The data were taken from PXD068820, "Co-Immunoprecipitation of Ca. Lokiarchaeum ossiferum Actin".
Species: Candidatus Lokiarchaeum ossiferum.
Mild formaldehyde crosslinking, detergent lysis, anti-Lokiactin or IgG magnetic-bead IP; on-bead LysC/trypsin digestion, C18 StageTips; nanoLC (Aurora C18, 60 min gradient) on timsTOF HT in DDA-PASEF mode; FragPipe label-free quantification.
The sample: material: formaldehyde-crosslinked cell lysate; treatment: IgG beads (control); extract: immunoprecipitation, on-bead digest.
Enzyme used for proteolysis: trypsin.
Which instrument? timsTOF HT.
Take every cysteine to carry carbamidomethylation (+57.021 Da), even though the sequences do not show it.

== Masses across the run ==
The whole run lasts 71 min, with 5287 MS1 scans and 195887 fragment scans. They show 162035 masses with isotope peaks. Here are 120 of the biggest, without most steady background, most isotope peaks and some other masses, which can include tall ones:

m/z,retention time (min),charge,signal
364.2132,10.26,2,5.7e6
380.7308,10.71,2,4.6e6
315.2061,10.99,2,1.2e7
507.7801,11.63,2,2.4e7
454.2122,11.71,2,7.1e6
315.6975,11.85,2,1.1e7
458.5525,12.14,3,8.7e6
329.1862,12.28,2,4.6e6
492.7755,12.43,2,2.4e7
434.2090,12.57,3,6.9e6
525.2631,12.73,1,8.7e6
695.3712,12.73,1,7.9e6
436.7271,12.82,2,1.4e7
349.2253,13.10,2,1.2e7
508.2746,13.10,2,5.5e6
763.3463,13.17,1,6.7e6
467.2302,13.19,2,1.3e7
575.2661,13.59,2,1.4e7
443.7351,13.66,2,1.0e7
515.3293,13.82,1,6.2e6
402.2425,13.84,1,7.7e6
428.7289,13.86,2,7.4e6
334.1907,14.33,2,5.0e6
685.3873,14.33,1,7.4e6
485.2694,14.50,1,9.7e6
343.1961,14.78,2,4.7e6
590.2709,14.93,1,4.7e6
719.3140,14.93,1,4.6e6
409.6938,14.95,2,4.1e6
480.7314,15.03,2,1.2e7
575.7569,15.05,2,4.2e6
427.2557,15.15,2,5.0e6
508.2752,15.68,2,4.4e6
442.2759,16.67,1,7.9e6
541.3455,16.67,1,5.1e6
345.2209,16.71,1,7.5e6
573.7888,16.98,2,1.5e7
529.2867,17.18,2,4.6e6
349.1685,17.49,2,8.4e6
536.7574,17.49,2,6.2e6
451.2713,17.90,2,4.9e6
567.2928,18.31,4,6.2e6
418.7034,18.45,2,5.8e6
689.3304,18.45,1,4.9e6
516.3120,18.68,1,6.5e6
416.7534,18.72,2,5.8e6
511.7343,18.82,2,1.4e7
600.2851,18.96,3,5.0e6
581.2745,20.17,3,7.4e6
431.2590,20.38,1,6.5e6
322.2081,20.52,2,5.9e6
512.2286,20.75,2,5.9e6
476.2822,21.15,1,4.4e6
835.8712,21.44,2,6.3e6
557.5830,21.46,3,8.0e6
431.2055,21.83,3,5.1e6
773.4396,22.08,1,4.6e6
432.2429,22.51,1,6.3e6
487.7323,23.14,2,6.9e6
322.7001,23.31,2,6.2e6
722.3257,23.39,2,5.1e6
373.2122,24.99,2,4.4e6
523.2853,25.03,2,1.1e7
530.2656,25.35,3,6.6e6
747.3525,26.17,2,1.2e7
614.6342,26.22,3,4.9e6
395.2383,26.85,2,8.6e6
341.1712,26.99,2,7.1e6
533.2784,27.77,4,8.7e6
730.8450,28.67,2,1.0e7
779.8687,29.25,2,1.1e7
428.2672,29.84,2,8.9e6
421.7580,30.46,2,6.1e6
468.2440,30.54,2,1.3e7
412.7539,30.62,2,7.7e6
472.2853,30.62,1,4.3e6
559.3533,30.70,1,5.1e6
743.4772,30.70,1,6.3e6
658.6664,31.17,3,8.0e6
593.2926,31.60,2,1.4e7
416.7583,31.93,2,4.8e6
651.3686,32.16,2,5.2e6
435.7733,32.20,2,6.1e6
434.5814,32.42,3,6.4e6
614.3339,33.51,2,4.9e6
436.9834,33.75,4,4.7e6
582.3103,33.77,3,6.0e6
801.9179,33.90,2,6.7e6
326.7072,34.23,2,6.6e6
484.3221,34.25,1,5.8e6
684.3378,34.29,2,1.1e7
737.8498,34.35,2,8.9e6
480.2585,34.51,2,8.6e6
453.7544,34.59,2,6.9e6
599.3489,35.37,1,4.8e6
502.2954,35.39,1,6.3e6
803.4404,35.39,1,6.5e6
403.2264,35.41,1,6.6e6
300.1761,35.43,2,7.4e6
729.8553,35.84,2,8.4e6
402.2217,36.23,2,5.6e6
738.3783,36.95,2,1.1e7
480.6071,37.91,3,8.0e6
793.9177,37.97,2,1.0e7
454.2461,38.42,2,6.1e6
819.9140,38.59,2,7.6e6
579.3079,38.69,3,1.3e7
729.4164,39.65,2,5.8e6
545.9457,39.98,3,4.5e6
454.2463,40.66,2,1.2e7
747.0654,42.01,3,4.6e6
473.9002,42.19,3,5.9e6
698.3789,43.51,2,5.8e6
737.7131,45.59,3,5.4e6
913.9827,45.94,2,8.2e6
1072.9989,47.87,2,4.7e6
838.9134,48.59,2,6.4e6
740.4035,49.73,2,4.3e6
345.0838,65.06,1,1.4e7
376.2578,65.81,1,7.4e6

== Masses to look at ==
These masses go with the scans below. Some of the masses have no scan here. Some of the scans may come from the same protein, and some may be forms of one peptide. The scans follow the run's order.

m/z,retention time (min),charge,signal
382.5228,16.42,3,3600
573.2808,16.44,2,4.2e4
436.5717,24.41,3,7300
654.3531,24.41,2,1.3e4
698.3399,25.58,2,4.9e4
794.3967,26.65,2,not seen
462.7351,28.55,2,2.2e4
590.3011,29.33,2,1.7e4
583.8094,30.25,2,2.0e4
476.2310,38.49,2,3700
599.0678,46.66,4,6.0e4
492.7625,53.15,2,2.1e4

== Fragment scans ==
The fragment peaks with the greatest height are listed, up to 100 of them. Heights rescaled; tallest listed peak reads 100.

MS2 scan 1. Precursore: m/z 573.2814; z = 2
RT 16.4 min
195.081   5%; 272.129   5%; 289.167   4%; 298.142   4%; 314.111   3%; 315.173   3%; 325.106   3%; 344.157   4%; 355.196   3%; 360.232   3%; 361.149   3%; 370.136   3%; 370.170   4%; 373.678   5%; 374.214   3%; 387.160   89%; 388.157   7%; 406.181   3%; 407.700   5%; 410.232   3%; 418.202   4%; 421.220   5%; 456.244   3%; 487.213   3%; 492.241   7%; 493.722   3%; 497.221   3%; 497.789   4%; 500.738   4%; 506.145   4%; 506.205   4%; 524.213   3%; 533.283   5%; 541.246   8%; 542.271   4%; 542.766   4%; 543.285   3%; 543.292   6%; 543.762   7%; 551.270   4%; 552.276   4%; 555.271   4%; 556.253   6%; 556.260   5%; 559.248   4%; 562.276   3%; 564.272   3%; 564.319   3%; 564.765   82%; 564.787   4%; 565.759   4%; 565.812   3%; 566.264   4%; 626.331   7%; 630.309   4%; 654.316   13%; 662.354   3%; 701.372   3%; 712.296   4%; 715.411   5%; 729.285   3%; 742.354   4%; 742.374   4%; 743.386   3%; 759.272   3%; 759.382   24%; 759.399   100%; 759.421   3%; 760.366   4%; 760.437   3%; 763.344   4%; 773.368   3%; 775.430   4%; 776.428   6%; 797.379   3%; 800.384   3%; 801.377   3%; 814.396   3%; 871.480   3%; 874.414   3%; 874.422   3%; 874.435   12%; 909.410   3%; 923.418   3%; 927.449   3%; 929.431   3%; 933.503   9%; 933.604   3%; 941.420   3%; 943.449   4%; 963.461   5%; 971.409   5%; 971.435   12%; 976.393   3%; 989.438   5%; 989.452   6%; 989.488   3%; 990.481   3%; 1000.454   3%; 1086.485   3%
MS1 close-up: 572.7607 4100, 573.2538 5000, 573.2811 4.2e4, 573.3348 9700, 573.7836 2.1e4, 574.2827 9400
Annotation:
| m/z | ion |
|---|---|
| 492.24 | y4 |
| 662.35 | y6 +GL |
| 759.40 | y7 +P |
| 874.42 | y8 +D |
| 989.45 | y9 +D |
| 387.16 | b3 +RDD |
| 541.25 | b5 +PG |
| 654.32 | b6 +L |
| 971.44 | b9 +STE |
| 742.37 | y7-NH3 |
| 370.14 | b3-NH3 |
| 524.21 | b5-NH3 |
| 943.45 | a9 |
| 564.27 | parent-H2O++ |
| 564.77 | parent-NH3++ |
| 355.20 | int PGLS |
| 456.24 | int PGLST |
Top candidate: RDDPGLSTER
Confidence: high

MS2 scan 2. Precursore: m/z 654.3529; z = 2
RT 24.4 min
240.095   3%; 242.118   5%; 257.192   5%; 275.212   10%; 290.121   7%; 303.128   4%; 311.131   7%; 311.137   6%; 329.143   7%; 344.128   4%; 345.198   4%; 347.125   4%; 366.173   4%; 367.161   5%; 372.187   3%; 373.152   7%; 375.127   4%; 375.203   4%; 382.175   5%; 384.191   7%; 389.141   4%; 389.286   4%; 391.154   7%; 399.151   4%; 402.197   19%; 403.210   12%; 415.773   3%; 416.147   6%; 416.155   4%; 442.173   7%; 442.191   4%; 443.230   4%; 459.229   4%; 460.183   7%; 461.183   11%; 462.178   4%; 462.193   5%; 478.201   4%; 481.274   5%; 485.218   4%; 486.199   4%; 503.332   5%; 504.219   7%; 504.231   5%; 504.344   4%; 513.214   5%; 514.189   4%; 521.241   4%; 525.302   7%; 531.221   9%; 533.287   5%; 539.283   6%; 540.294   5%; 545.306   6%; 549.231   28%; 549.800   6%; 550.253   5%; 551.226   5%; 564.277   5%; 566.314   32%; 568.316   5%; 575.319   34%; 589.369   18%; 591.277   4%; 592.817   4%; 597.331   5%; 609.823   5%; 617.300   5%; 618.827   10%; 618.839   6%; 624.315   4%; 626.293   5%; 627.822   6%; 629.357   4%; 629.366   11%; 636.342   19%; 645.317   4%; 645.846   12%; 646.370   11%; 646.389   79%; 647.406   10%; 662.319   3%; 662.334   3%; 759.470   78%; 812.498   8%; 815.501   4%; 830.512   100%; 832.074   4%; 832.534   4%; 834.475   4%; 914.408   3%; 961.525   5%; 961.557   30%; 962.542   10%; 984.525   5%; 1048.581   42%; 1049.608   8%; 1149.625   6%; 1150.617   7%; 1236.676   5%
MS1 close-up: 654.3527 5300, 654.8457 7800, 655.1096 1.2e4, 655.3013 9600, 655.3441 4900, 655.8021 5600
Annotation:
| m/z | ion |
|---|---|
| 275.21 | y2 +KK |
| 589.37 | y5 +SNI |
| 646.39 | y6 +G |
| 759.47 | y7 +I |
| 830.51 | y8 +A |
| 961.56 | y9 +M |
| 481.27 | y9++ |
| 1048.58 | y10 +S |
| 1149.63 | y11 +T |
| 575.32 | y11++ |
| 1236.68 | y12 +S |
| 618.84 | y12++ |
| 478.20 | b5 |
| 549.23 | b6 +A |
| 662.32 | b7 +I |
| 629.37 | y6-NH3 |
| 812.50 | y8-H2O |
| 566.31 | y11-H2O++ |
| 609.82 | y12-H2O++ |
| 329.14 | b4-H2O |
| 460.18 | b5-H2O |
| 531.22 | b6-H2O |
| 521.24 | a6 |
| 645.85 | parent-NH3++ |
| 372.19 | int IGSN |
Top candidate: ASTSMAIGSNIKK
Confidence: high

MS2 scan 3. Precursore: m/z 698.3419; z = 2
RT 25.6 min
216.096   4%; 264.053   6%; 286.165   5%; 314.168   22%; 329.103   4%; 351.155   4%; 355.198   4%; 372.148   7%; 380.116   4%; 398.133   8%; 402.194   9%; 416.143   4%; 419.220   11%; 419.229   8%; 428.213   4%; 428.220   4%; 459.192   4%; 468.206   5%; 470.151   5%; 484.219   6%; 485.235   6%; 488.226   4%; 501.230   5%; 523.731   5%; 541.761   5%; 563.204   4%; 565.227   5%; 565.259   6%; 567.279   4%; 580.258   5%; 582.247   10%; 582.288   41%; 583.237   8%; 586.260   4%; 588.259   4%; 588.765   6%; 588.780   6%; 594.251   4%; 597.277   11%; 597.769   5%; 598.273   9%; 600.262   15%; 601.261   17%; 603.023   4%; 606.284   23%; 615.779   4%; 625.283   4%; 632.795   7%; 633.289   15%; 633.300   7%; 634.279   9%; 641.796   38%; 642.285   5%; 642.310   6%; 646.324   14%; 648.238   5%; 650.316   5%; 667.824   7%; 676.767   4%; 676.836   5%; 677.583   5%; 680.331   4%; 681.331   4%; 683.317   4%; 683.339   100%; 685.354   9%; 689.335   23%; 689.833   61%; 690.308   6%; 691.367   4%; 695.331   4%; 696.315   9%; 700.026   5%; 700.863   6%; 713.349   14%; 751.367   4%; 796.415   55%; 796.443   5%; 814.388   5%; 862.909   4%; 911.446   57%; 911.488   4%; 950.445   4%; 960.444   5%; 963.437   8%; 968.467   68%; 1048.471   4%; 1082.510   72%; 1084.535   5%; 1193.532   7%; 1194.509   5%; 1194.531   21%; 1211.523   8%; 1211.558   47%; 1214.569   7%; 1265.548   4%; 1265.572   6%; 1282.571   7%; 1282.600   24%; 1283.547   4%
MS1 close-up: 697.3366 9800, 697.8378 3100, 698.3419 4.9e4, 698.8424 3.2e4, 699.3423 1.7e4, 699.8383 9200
Annotation:
| m/z | ion |
|---|---|
| 419.23 | y4 |
| 582.29 | y5 +Y |
| 683.34 | y6 +T |
| 796.42 | y7 +I |
| 911.45 | y8 +D |
| 968.47 | y9 +G |
| 1082.51 | y10 +N |
| 541.76 | y10++ |
| 1211.56 | y11 +E |
| 606.28 | y11++ |
| 1282.60 | y12 +A |
| 641.80 | y12++ |
| 314.17 | b3 +IAE |
| 428.21 | b4 +N |
| 485.24 | b5 +G |
| 600.26 | b6 +D |
| 713.35 | b7 +I |
| 814.39 | b8 +T |
| 402.19 | y4-NH3 |
| 565.26 | y5-NH3 |
| 950.45 | y9-H2O |
| 1193.53 | y11-H2O |
| 1194.53 | y11-NH3 |
| 597.28 | y11-H2O++ |
| 597.77 | y11-NH3++ |
| 1265.57 | y12-NH3 |
| 632.80 | y12-H2O++ |
| 633.29 | y12-NH3++ |
| 468.21 | b5-NH3 |
| 582.25 | b6-H2O |
| 583.24 | b6-NH3 |
| 695.33 | b7-H2O |
| 696.32 | b7-NH3 |
| 960.44 | b9-NH3 |
| 685.35 | a7 |
| 689.34 | parent-H2O++ |
| 689.83 | parent-NH3++ |
| 416.14 | int ENGD |
| 633.30 | y12-H2O++ isotope |
Top candidate: IAENGDITYNGTK
Confidence: high

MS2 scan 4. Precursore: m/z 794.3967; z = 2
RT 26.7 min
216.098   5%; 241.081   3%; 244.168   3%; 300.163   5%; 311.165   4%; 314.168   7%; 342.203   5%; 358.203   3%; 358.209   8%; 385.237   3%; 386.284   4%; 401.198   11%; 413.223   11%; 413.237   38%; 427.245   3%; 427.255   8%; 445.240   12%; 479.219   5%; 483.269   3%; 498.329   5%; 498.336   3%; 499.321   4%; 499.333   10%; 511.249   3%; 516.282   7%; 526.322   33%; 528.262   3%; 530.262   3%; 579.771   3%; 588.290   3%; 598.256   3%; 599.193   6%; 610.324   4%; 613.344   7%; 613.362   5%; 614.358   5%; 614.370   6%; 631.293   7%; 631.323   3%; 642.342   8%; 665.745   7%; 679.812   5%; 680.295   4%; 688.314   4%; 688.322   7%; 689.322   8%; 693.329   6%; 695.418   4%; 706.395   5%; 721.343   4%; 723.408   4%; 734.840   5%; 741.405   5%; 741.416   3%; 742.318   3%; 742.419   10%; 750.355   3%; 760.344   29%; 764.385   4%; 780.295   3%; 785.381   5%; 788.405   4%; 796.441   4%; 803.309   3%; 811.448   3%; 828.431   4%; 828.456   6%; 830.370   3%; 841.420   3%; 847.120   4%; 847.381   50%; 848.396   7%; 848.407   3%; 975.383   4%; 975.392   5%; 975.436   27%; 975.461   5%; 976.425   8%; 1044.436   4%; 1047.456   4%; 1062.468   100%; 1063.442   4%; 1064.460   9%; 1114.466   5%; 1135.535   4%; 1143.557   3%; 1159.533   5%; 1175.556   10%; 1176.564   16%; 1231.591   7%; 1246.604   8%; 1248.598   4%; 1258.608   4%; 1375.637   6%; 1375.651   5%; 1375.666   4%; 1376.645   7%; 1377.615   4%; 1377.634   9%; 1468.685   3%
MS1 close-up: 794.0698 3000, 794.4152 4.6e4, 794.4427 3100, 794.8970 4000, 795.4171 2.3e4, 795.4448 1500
Annotation:
| m/z | ion |
|---|---|
| 244.17 | y2 +PK |
| 358.21 | y3 +N |
| 445.24 | y4 +S |
| 516.28 | y5 +A |
| 631.29 | y6 +D |
| 760.34 | y7 +E |
| 847.38 | y8 +S |
| 975.44 | y9 +Q |
| 1062.47 | y10 +S |
| 1175.56 | y11 +I |
| 588.29 | y11++ |
| 1246.60 | y12 +A |
| 1375.64 | y13 +E |
| 688.32 | y13++ |
| 342.20 | b3 +IVE |
| 413.24 | b4 +A |
| 526.32 | b5 +I |
| 613.36 | b6 +S |
| 741.42 | b7 +Q |
| 828.46 | b8 +S |
| 1143.56 | b11 +EDA |
| 479.22 | y9-H2O++ |
| 579.77 | y11-NH3++ |
| 679.81 | y13-NH3++ |
| 723.41 | b7-H2O |
| 498.33 | a5 |
| 785.38 | parent-H2O++ |
| 216.10 | int SQ |
| 1376.65 | y13 isotope |
Top candidate: IVEAISQSEDASNPK
Confidence: high

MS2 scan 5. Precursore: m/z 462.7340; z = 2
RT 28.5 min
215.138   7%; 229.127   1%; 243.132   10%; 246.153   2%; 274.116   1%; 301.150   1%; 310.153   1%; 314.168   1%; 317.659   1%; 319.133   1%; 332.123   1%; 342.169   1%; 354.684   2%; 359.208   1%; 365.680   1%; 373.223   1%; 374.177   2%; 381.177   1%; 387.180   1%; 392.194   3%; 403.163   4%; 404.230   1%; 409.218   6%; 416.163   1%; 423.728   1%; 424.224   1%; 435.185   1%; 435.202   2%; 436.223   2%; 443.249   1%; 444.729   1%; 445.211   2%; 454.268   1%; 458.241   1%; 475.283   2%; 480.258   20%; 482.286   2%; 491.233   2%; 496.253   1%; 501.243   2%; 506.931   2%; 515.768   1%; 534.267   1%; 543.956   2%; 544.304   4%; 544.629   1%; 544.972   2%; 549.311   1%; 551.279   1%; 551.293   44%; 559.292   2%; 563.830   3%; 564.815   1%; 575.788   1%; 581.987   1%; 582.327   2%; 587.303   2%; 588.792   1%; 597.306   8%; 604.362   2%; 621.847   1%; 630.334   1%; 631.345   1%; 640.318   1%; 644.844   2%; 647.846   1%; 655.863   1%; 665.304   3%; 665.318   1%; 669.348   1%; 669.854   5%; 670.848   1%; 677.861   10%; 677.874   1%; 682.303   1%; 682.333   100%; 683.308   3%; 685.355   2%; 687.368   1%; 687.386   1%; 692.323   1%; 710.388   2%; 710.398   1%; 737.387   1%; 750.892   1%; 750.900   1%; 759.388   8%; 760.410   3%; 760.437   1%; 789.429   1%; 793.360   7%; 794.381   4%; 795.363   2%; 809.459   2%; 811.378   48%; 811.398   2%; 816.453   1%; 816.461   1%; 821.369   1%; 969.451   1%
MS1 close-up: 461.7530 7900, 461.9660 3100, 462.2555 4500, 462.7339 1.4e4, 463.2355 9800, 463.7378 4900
Annotation:
| m/z | ion |
|---|---|
| 246.15 | y2 +AR |
| 409.22 | y3 +Y |
| 480.26 | y4 +A |
| 551.29 | y5 +A |
| 682.33 | y6 +M |
| 811.38 | y7 +E |
| 243.13 | b2 +IE |
| 374.18 | b3 +M |
| 445.21 | b4 +A |
| 229.13 | y2-NH3 |
| 392.19 | y3-NH3 |
| 534.27 | y5-NH3 |
| 665.30 | y6-NH3 |
| 793.36 | y7-H2O |
| 215.14 | a2 |
| 403.16 | int EMAA |
Top candidate: IEMAAYAR
Confidence: high

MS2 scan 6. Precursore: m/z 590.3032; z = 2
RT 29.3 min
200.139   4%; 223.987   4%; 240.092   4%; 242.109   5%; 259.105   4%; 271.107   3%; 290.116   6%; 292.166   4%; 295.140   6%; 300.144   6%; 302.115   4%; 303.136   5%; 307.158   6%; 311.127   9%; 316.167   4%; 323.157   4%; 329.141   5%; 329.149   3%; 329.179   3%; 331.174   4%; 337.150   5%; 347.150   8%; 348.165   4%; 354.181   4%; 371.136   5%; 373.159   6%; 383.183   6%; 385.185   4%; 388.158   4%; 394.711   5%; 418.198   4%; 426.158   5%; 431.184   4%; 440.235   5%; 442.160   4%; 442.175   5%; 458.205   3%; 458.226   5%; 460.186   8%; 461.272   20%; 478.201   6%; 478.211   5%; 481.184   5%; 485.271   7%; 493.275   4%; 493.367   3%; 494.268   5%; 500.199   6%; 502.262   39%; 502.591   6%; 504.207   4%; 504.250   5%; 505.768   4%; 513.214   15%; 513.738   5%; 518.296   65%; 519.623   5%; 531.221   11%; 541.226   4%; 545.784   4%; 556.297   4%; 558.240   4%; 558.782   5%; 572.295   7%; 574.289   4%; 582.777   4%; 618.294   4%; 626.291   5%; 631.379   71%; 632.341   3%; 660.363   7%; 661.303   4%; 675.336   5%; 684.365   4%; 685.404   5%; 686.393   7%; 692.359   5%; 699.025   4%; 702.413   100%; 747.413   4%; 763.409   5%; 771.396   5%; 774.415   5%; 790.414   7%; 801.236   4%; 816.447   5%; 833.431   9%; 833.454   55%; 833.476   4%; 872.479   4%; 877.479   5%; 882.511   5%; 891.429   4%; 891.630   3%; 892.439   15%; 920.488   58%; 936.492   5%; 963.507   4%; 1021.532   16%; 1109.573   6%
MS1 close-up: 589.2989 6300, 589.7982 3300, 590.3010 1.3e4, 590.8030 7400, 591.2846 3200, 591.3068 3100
Compared with scan 2, this peptide measures about 128.10 Da lighter. The peaks in common include that scan's b5. Shifted by that mass: that scan's y5 to 461.27 (y4 here), y6 to 518.30 (y5 here), y7 to 631.38 (y6 here), y8 to 702.41 (y7 here), y9 to 833.45 (y8 here).
Annotation:
| m/z | ion |
|---|---|
| 461.27 | y4 |
| 518.30 | y5 +G |
| 631.38 | y6 +I |
| 702.41 | y7 +A |
| 833.45 | y8 +M |
| 920.49 | y9 +S |
| 1021.53 | y10 +T |
| 478.20 | b5 |
| 502.26 | y10-H2O++ |
| 545.78 | y11-H2O++ |
| 242.11 | b3-H2O |
| 329.15 | b4-H2O |
| 460.19 | b5-H2O |
| 531.22 | b6-H2O |
| 259.11 | int GSN |
| 290.12 | int SMA |
| 316.17 | int MAI |
| 329.18 | int AIGS |
Top candidate: ASTSMAIGSNIK
Confidence: high

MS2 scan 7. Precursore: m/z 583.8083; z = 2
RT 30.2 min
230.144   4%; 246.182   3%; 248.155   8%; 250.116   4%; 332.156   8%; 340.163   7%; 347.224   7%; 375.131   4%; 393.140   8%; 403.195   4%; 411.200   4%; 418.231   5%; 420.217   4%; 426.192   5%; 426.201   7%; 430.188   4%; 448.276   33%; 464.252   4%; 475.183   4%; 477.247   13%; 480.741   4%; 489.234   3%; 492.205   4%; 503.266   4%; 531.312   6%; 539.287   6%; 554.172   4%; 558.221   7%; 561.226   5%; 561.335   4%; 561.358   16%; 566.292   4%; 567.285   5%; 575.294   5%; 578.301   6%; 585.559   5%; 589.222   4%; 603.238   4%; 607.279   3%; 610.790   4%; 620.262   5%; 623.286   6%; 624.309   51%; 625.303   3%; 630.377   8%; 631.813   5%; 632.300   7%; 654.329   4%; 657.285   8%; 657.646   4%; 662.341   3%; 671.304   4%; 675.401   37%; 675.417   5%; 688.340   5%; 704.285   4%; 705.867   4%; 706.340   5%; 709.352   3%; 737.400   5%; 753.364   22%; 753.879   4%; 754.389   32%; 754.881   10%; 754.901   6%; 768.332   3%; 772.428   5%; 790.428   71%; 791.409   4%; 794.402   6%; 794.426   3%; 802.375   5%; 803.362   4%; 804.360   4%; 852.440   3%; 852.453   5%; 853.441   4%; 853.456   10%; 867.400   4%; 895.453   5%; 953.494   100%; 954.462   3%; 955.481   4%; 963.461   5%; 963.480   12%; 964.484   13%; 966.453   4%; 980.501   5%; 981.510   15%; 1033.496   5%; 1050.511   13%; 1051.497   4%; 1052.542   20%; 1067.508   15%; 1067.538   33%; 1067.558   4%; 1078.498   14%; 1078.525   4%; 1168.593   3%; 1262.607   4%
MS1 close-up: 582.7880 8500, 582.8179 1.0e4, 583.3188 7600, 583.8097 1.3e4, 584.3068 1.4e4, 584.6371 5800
Annotation:
| m/z | ion |
|---|---|
| 347.22 | y3 +VTK |
| 448.28 | y4 +T |
| 561.36 | y5 +I |
| 675.40 | y6 +N |
| 790.43 | y7 +D |
| 953.49 | y8 +Y |
| 477.25 | y8++ |
| 1067.54 | y9 +N |
| 492.21 | b4 |
| 772.43 | y7-H2O |
| 1050.51 | y9-NH3 |
| 475.18 | b4-NH3 |
| 589.22 | b5-NH3 |
| 802.38 | b7-H2O |
| 803.36 | b7-NH3 |
| 575.29 | parent-NH3++ |
| 393.14 | int NYD |
Top candidate: VNYDNITVTK
Confidence: high

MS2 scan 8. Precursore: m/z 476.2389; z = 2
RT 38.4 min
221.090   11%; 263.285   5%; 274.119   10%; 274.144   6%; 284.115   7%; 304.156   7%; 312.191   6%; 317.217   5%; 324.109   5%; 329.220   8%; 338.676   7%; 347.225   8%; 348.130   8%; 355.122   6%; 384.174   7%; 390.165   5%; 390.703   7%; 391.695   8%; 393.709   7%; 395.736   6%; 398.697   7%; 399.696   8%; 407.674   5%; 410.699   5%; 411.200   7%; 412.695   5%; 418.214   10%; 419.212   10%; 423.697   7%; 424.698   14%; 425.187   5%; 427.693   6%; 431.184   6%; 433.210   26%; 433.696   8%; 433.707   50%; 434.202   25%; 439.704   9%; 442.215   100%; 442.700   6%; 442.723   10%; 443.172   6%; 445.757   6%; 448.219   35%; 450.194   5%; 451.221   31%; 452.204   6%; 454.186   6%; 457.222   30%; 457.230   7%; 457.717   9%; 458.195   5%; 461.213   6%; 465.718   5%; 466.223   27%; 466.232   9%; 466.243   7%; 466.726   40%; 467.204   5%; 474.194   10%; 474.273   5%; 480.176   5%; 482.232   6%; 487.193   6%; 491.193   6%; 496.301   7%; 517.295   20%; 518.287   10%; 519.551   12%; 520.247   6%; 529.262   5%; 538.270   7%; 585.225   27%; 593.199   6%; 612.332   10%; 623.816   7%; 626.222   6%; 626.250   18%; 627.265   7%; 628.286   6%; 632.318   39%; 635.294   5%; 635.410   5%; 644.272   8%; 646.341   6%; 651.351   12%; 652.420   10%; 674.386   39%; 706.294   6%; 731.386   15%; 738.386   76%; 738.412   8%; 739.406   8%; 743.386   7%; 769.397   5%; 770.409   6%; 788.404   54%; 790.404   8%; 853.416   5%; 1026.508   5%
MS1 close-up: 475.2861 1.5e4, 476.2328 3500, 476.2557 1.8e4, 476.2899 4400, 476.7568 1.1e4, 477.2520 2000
Annotation: none made
Top candidate: not identified

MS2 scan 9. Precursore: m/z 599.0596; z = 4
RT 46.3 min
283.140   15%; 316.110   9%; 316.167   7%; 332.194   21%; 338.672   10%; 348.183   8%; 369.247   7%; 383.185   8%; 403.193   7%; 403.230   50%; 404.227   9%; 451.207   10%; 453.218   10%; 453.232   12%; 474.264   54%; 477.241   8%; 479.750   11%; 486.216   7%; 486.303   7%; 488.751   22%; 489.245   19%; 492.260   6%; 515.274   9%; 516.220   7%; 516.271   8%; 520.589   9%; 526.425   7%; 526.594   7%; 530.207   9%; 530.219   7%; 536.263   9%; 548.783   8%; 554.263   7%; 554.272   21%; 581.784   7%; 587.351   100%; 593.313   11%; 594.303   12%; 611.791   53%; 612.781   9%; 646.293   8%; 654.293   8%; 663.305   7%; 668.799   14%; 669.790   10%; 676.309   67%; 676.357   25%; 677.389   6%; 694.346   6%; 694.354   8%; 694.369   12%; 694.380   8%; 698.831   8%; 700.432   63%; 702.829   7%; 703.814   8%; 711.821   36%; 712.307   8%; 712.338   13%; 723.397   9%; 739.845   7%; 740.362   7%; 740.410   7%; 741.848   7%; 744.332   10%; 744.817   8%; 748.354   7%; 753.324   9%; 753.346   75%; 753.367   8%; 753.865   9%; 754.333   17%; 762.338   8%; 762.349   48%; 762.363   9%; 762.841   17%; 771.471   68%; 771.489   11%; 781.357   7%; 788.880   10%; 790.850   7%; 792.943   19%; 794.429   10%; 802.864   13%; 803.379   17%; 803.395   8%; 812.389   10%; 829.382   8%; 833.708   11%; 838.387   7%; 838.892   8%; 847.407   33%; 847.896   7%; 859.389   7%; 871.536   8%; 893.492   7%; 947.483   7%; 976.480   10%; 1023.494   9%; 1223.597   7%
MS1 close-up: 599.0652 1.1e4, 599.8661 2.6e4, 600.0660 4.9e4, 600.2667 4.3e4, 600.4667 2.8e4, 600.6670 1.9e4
Annotation:
| m/z | ion |
|---|---|
| 332.19 | y3 +QGK |
| 403.23 | y4 +A |
| 474.26 | y5 +A |
| 587.35 | y6 +L |
| 700.43 | y7 +I |
| 771.47 | y8 +A |
| 486.30 | y10++ +TV |
| 593.31 | b5 |
| 694.37 | b6 +T |
| 453.23 | b8++ +PN |
| 976.48 | b9 +A |
| 488.75 | b9++ |
| 554.27 | b10++ +M |
| 611.79 | b11++ +D |
| 676.31 | b12++ +E |
| 451.21 | b12+++ |
| 711.82 | b13++ +A |
| 762.35 | b14++ +T |
| 847.41 | b16++ +VA |
| 676.36 | b6-H2O |
| 479.75 | b9-H2O++ |
| 702.83 | b13-H2O++ |
| 753.35 | b14-H2O++ |
| 802.86 | b15-H2O++ |
| 803.38 | b15-NH3++ |
| 838.39 | b16-H2O++ |
| 838.89 | b16-NH3++ |
| 283.14 | int PNA |
| 369.25 | int AILA |
Top candidate: IHRGETPNAMDEATVAILAAQGK
Confidence: high

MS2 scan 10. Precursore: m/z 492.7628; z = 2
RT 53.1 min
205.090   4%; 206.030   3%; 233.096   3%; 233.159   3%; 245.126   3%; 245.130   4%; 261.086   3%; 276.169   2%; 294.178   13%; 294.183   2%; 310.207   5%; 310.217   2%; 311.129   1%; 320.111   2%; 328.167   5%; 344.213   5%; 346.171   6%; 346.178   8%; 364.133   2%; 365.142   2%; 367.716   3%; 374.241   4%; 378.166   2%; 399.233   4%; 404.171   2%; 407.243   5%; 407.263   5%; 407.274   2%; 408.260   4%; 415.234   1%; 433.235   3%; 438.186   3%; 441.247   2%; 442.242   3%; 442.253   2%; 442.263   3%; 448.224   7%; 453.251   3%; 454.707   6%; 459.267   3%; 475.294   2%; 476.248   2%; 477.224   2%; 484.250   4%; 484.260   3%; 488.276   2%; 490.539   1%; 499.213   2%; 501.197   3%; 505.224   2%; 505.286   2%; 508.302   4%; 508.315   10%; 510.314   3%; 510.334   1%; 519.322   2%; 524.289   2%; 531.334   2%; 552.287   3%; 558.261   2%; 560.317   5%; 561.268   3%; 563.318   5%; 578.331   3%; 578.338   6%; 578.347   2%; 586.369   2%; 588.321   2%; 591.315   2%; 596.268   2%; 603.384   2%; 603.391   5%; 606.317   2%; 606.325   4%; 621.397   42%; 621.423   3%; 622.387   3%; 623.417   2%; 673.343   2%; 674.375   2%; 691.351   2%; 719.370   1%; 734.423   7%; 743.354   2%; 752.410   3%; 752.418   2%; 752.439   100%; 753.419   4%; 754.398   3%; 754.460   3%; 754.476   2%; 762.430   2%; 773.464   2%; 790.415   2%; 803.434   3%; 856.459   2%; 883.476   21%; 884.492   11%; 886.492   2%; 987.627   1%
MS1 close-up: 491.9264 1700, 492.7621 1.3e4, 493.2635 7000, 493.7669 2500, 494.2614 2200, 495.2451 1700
Annotation:
| m/z | ion |
|---|---|
| 294.18 | y2 +FK |
| 407.26 | y3 +L |
| 508.32 | y4 +T |
| 621.40 | y5 +L |
| 752.44 | y6 +M |
| 883.48 | y7 +M |
| 442.24 | y7++ |
| 233.10 | b2 +TM |
| 364.13 | b3 +M |
| 477.22 | b4 +L |
| 691.35 | b6 +TL |
| 276.17 | y2-H2O |
| 603.38 | y5-H2O |
| 734.42 | y6-H2O |
| 367.72 | y6-H2O++ |
| 433.24 | y7-H2O++ |
| 673.34 | b6-H2O |
| 484.25 | parent-NH3++ |
| 245.13 | int ML |
| 328.17 | int MLT-H2O |
| 346.18 | int MLT |
| 459.27 | int MLTL |
| 475.29 | int LTLF |
Top candidate: TMMLTLFK
Confidence: high

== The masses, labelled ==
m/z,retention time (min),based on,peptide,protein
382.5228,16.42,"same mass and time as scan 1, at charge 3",RDDPGLSTER,Crotonobetainyl-CoA reductase (A0ABY6HN16)
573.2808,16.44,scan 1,RDDPGLSTER,Crotonobetainyl-CoA reductase (A0ABY6HN16)
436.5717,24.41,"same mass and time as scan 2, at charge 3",ASTSMAIGSNIKK,Crotonobetainyl-CoA reductase (A0ABY6HN16)
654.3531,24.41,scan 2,ASTSMAIGSNIKK,Crotonobetainyl-CoA reductase (A0ABY6HN16)
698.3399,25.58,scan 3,IAENGDITYNGTK,Crotonobetainyl-CoA reductase (A0ABY6HN16)
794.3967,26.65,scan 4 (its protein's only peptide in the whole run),IVEAISQSEDASNPK,Molybdopterin-guanine dinucleotide biosynthesis protein B (MobB) domain-containing protein (A0ABY6HNP6) (rests on one peptide)
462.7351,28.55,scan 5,IEMAAYAR,Crotonobetainyl-CoA reductase (A0ABY6HN16)
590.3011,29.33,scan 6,ASTSMAIGSNIK,Crotonobetainyl-CoA reductase (A0ABY6HN16)
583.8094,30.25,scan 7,VNYDNITVTK,Crotonobetainyl-CoA reductase (A0ABY6HN16)
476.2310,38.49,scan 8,unknown,-
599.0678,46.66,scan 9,IHRGETPNAMDEATVAILAAQGK,Crotonobetainyl-CoA reductase (A0ABY6HN16)
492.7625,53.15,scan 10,TMMLTLFK,Crotonobetainyl-CoA reductase (A0ABY6HN16)

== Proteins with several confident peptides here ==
- Scans 1, 2, 3, 5, 6, 7, 9 and 10: 8 peptides of Crotonobetainyl-CoA reductase (NEF87_001191, A0ABY6HN16). These scans cover residues 179-191, 217-234, 248-257, 350-372, 435-447 and 503-510 of its 530 residues.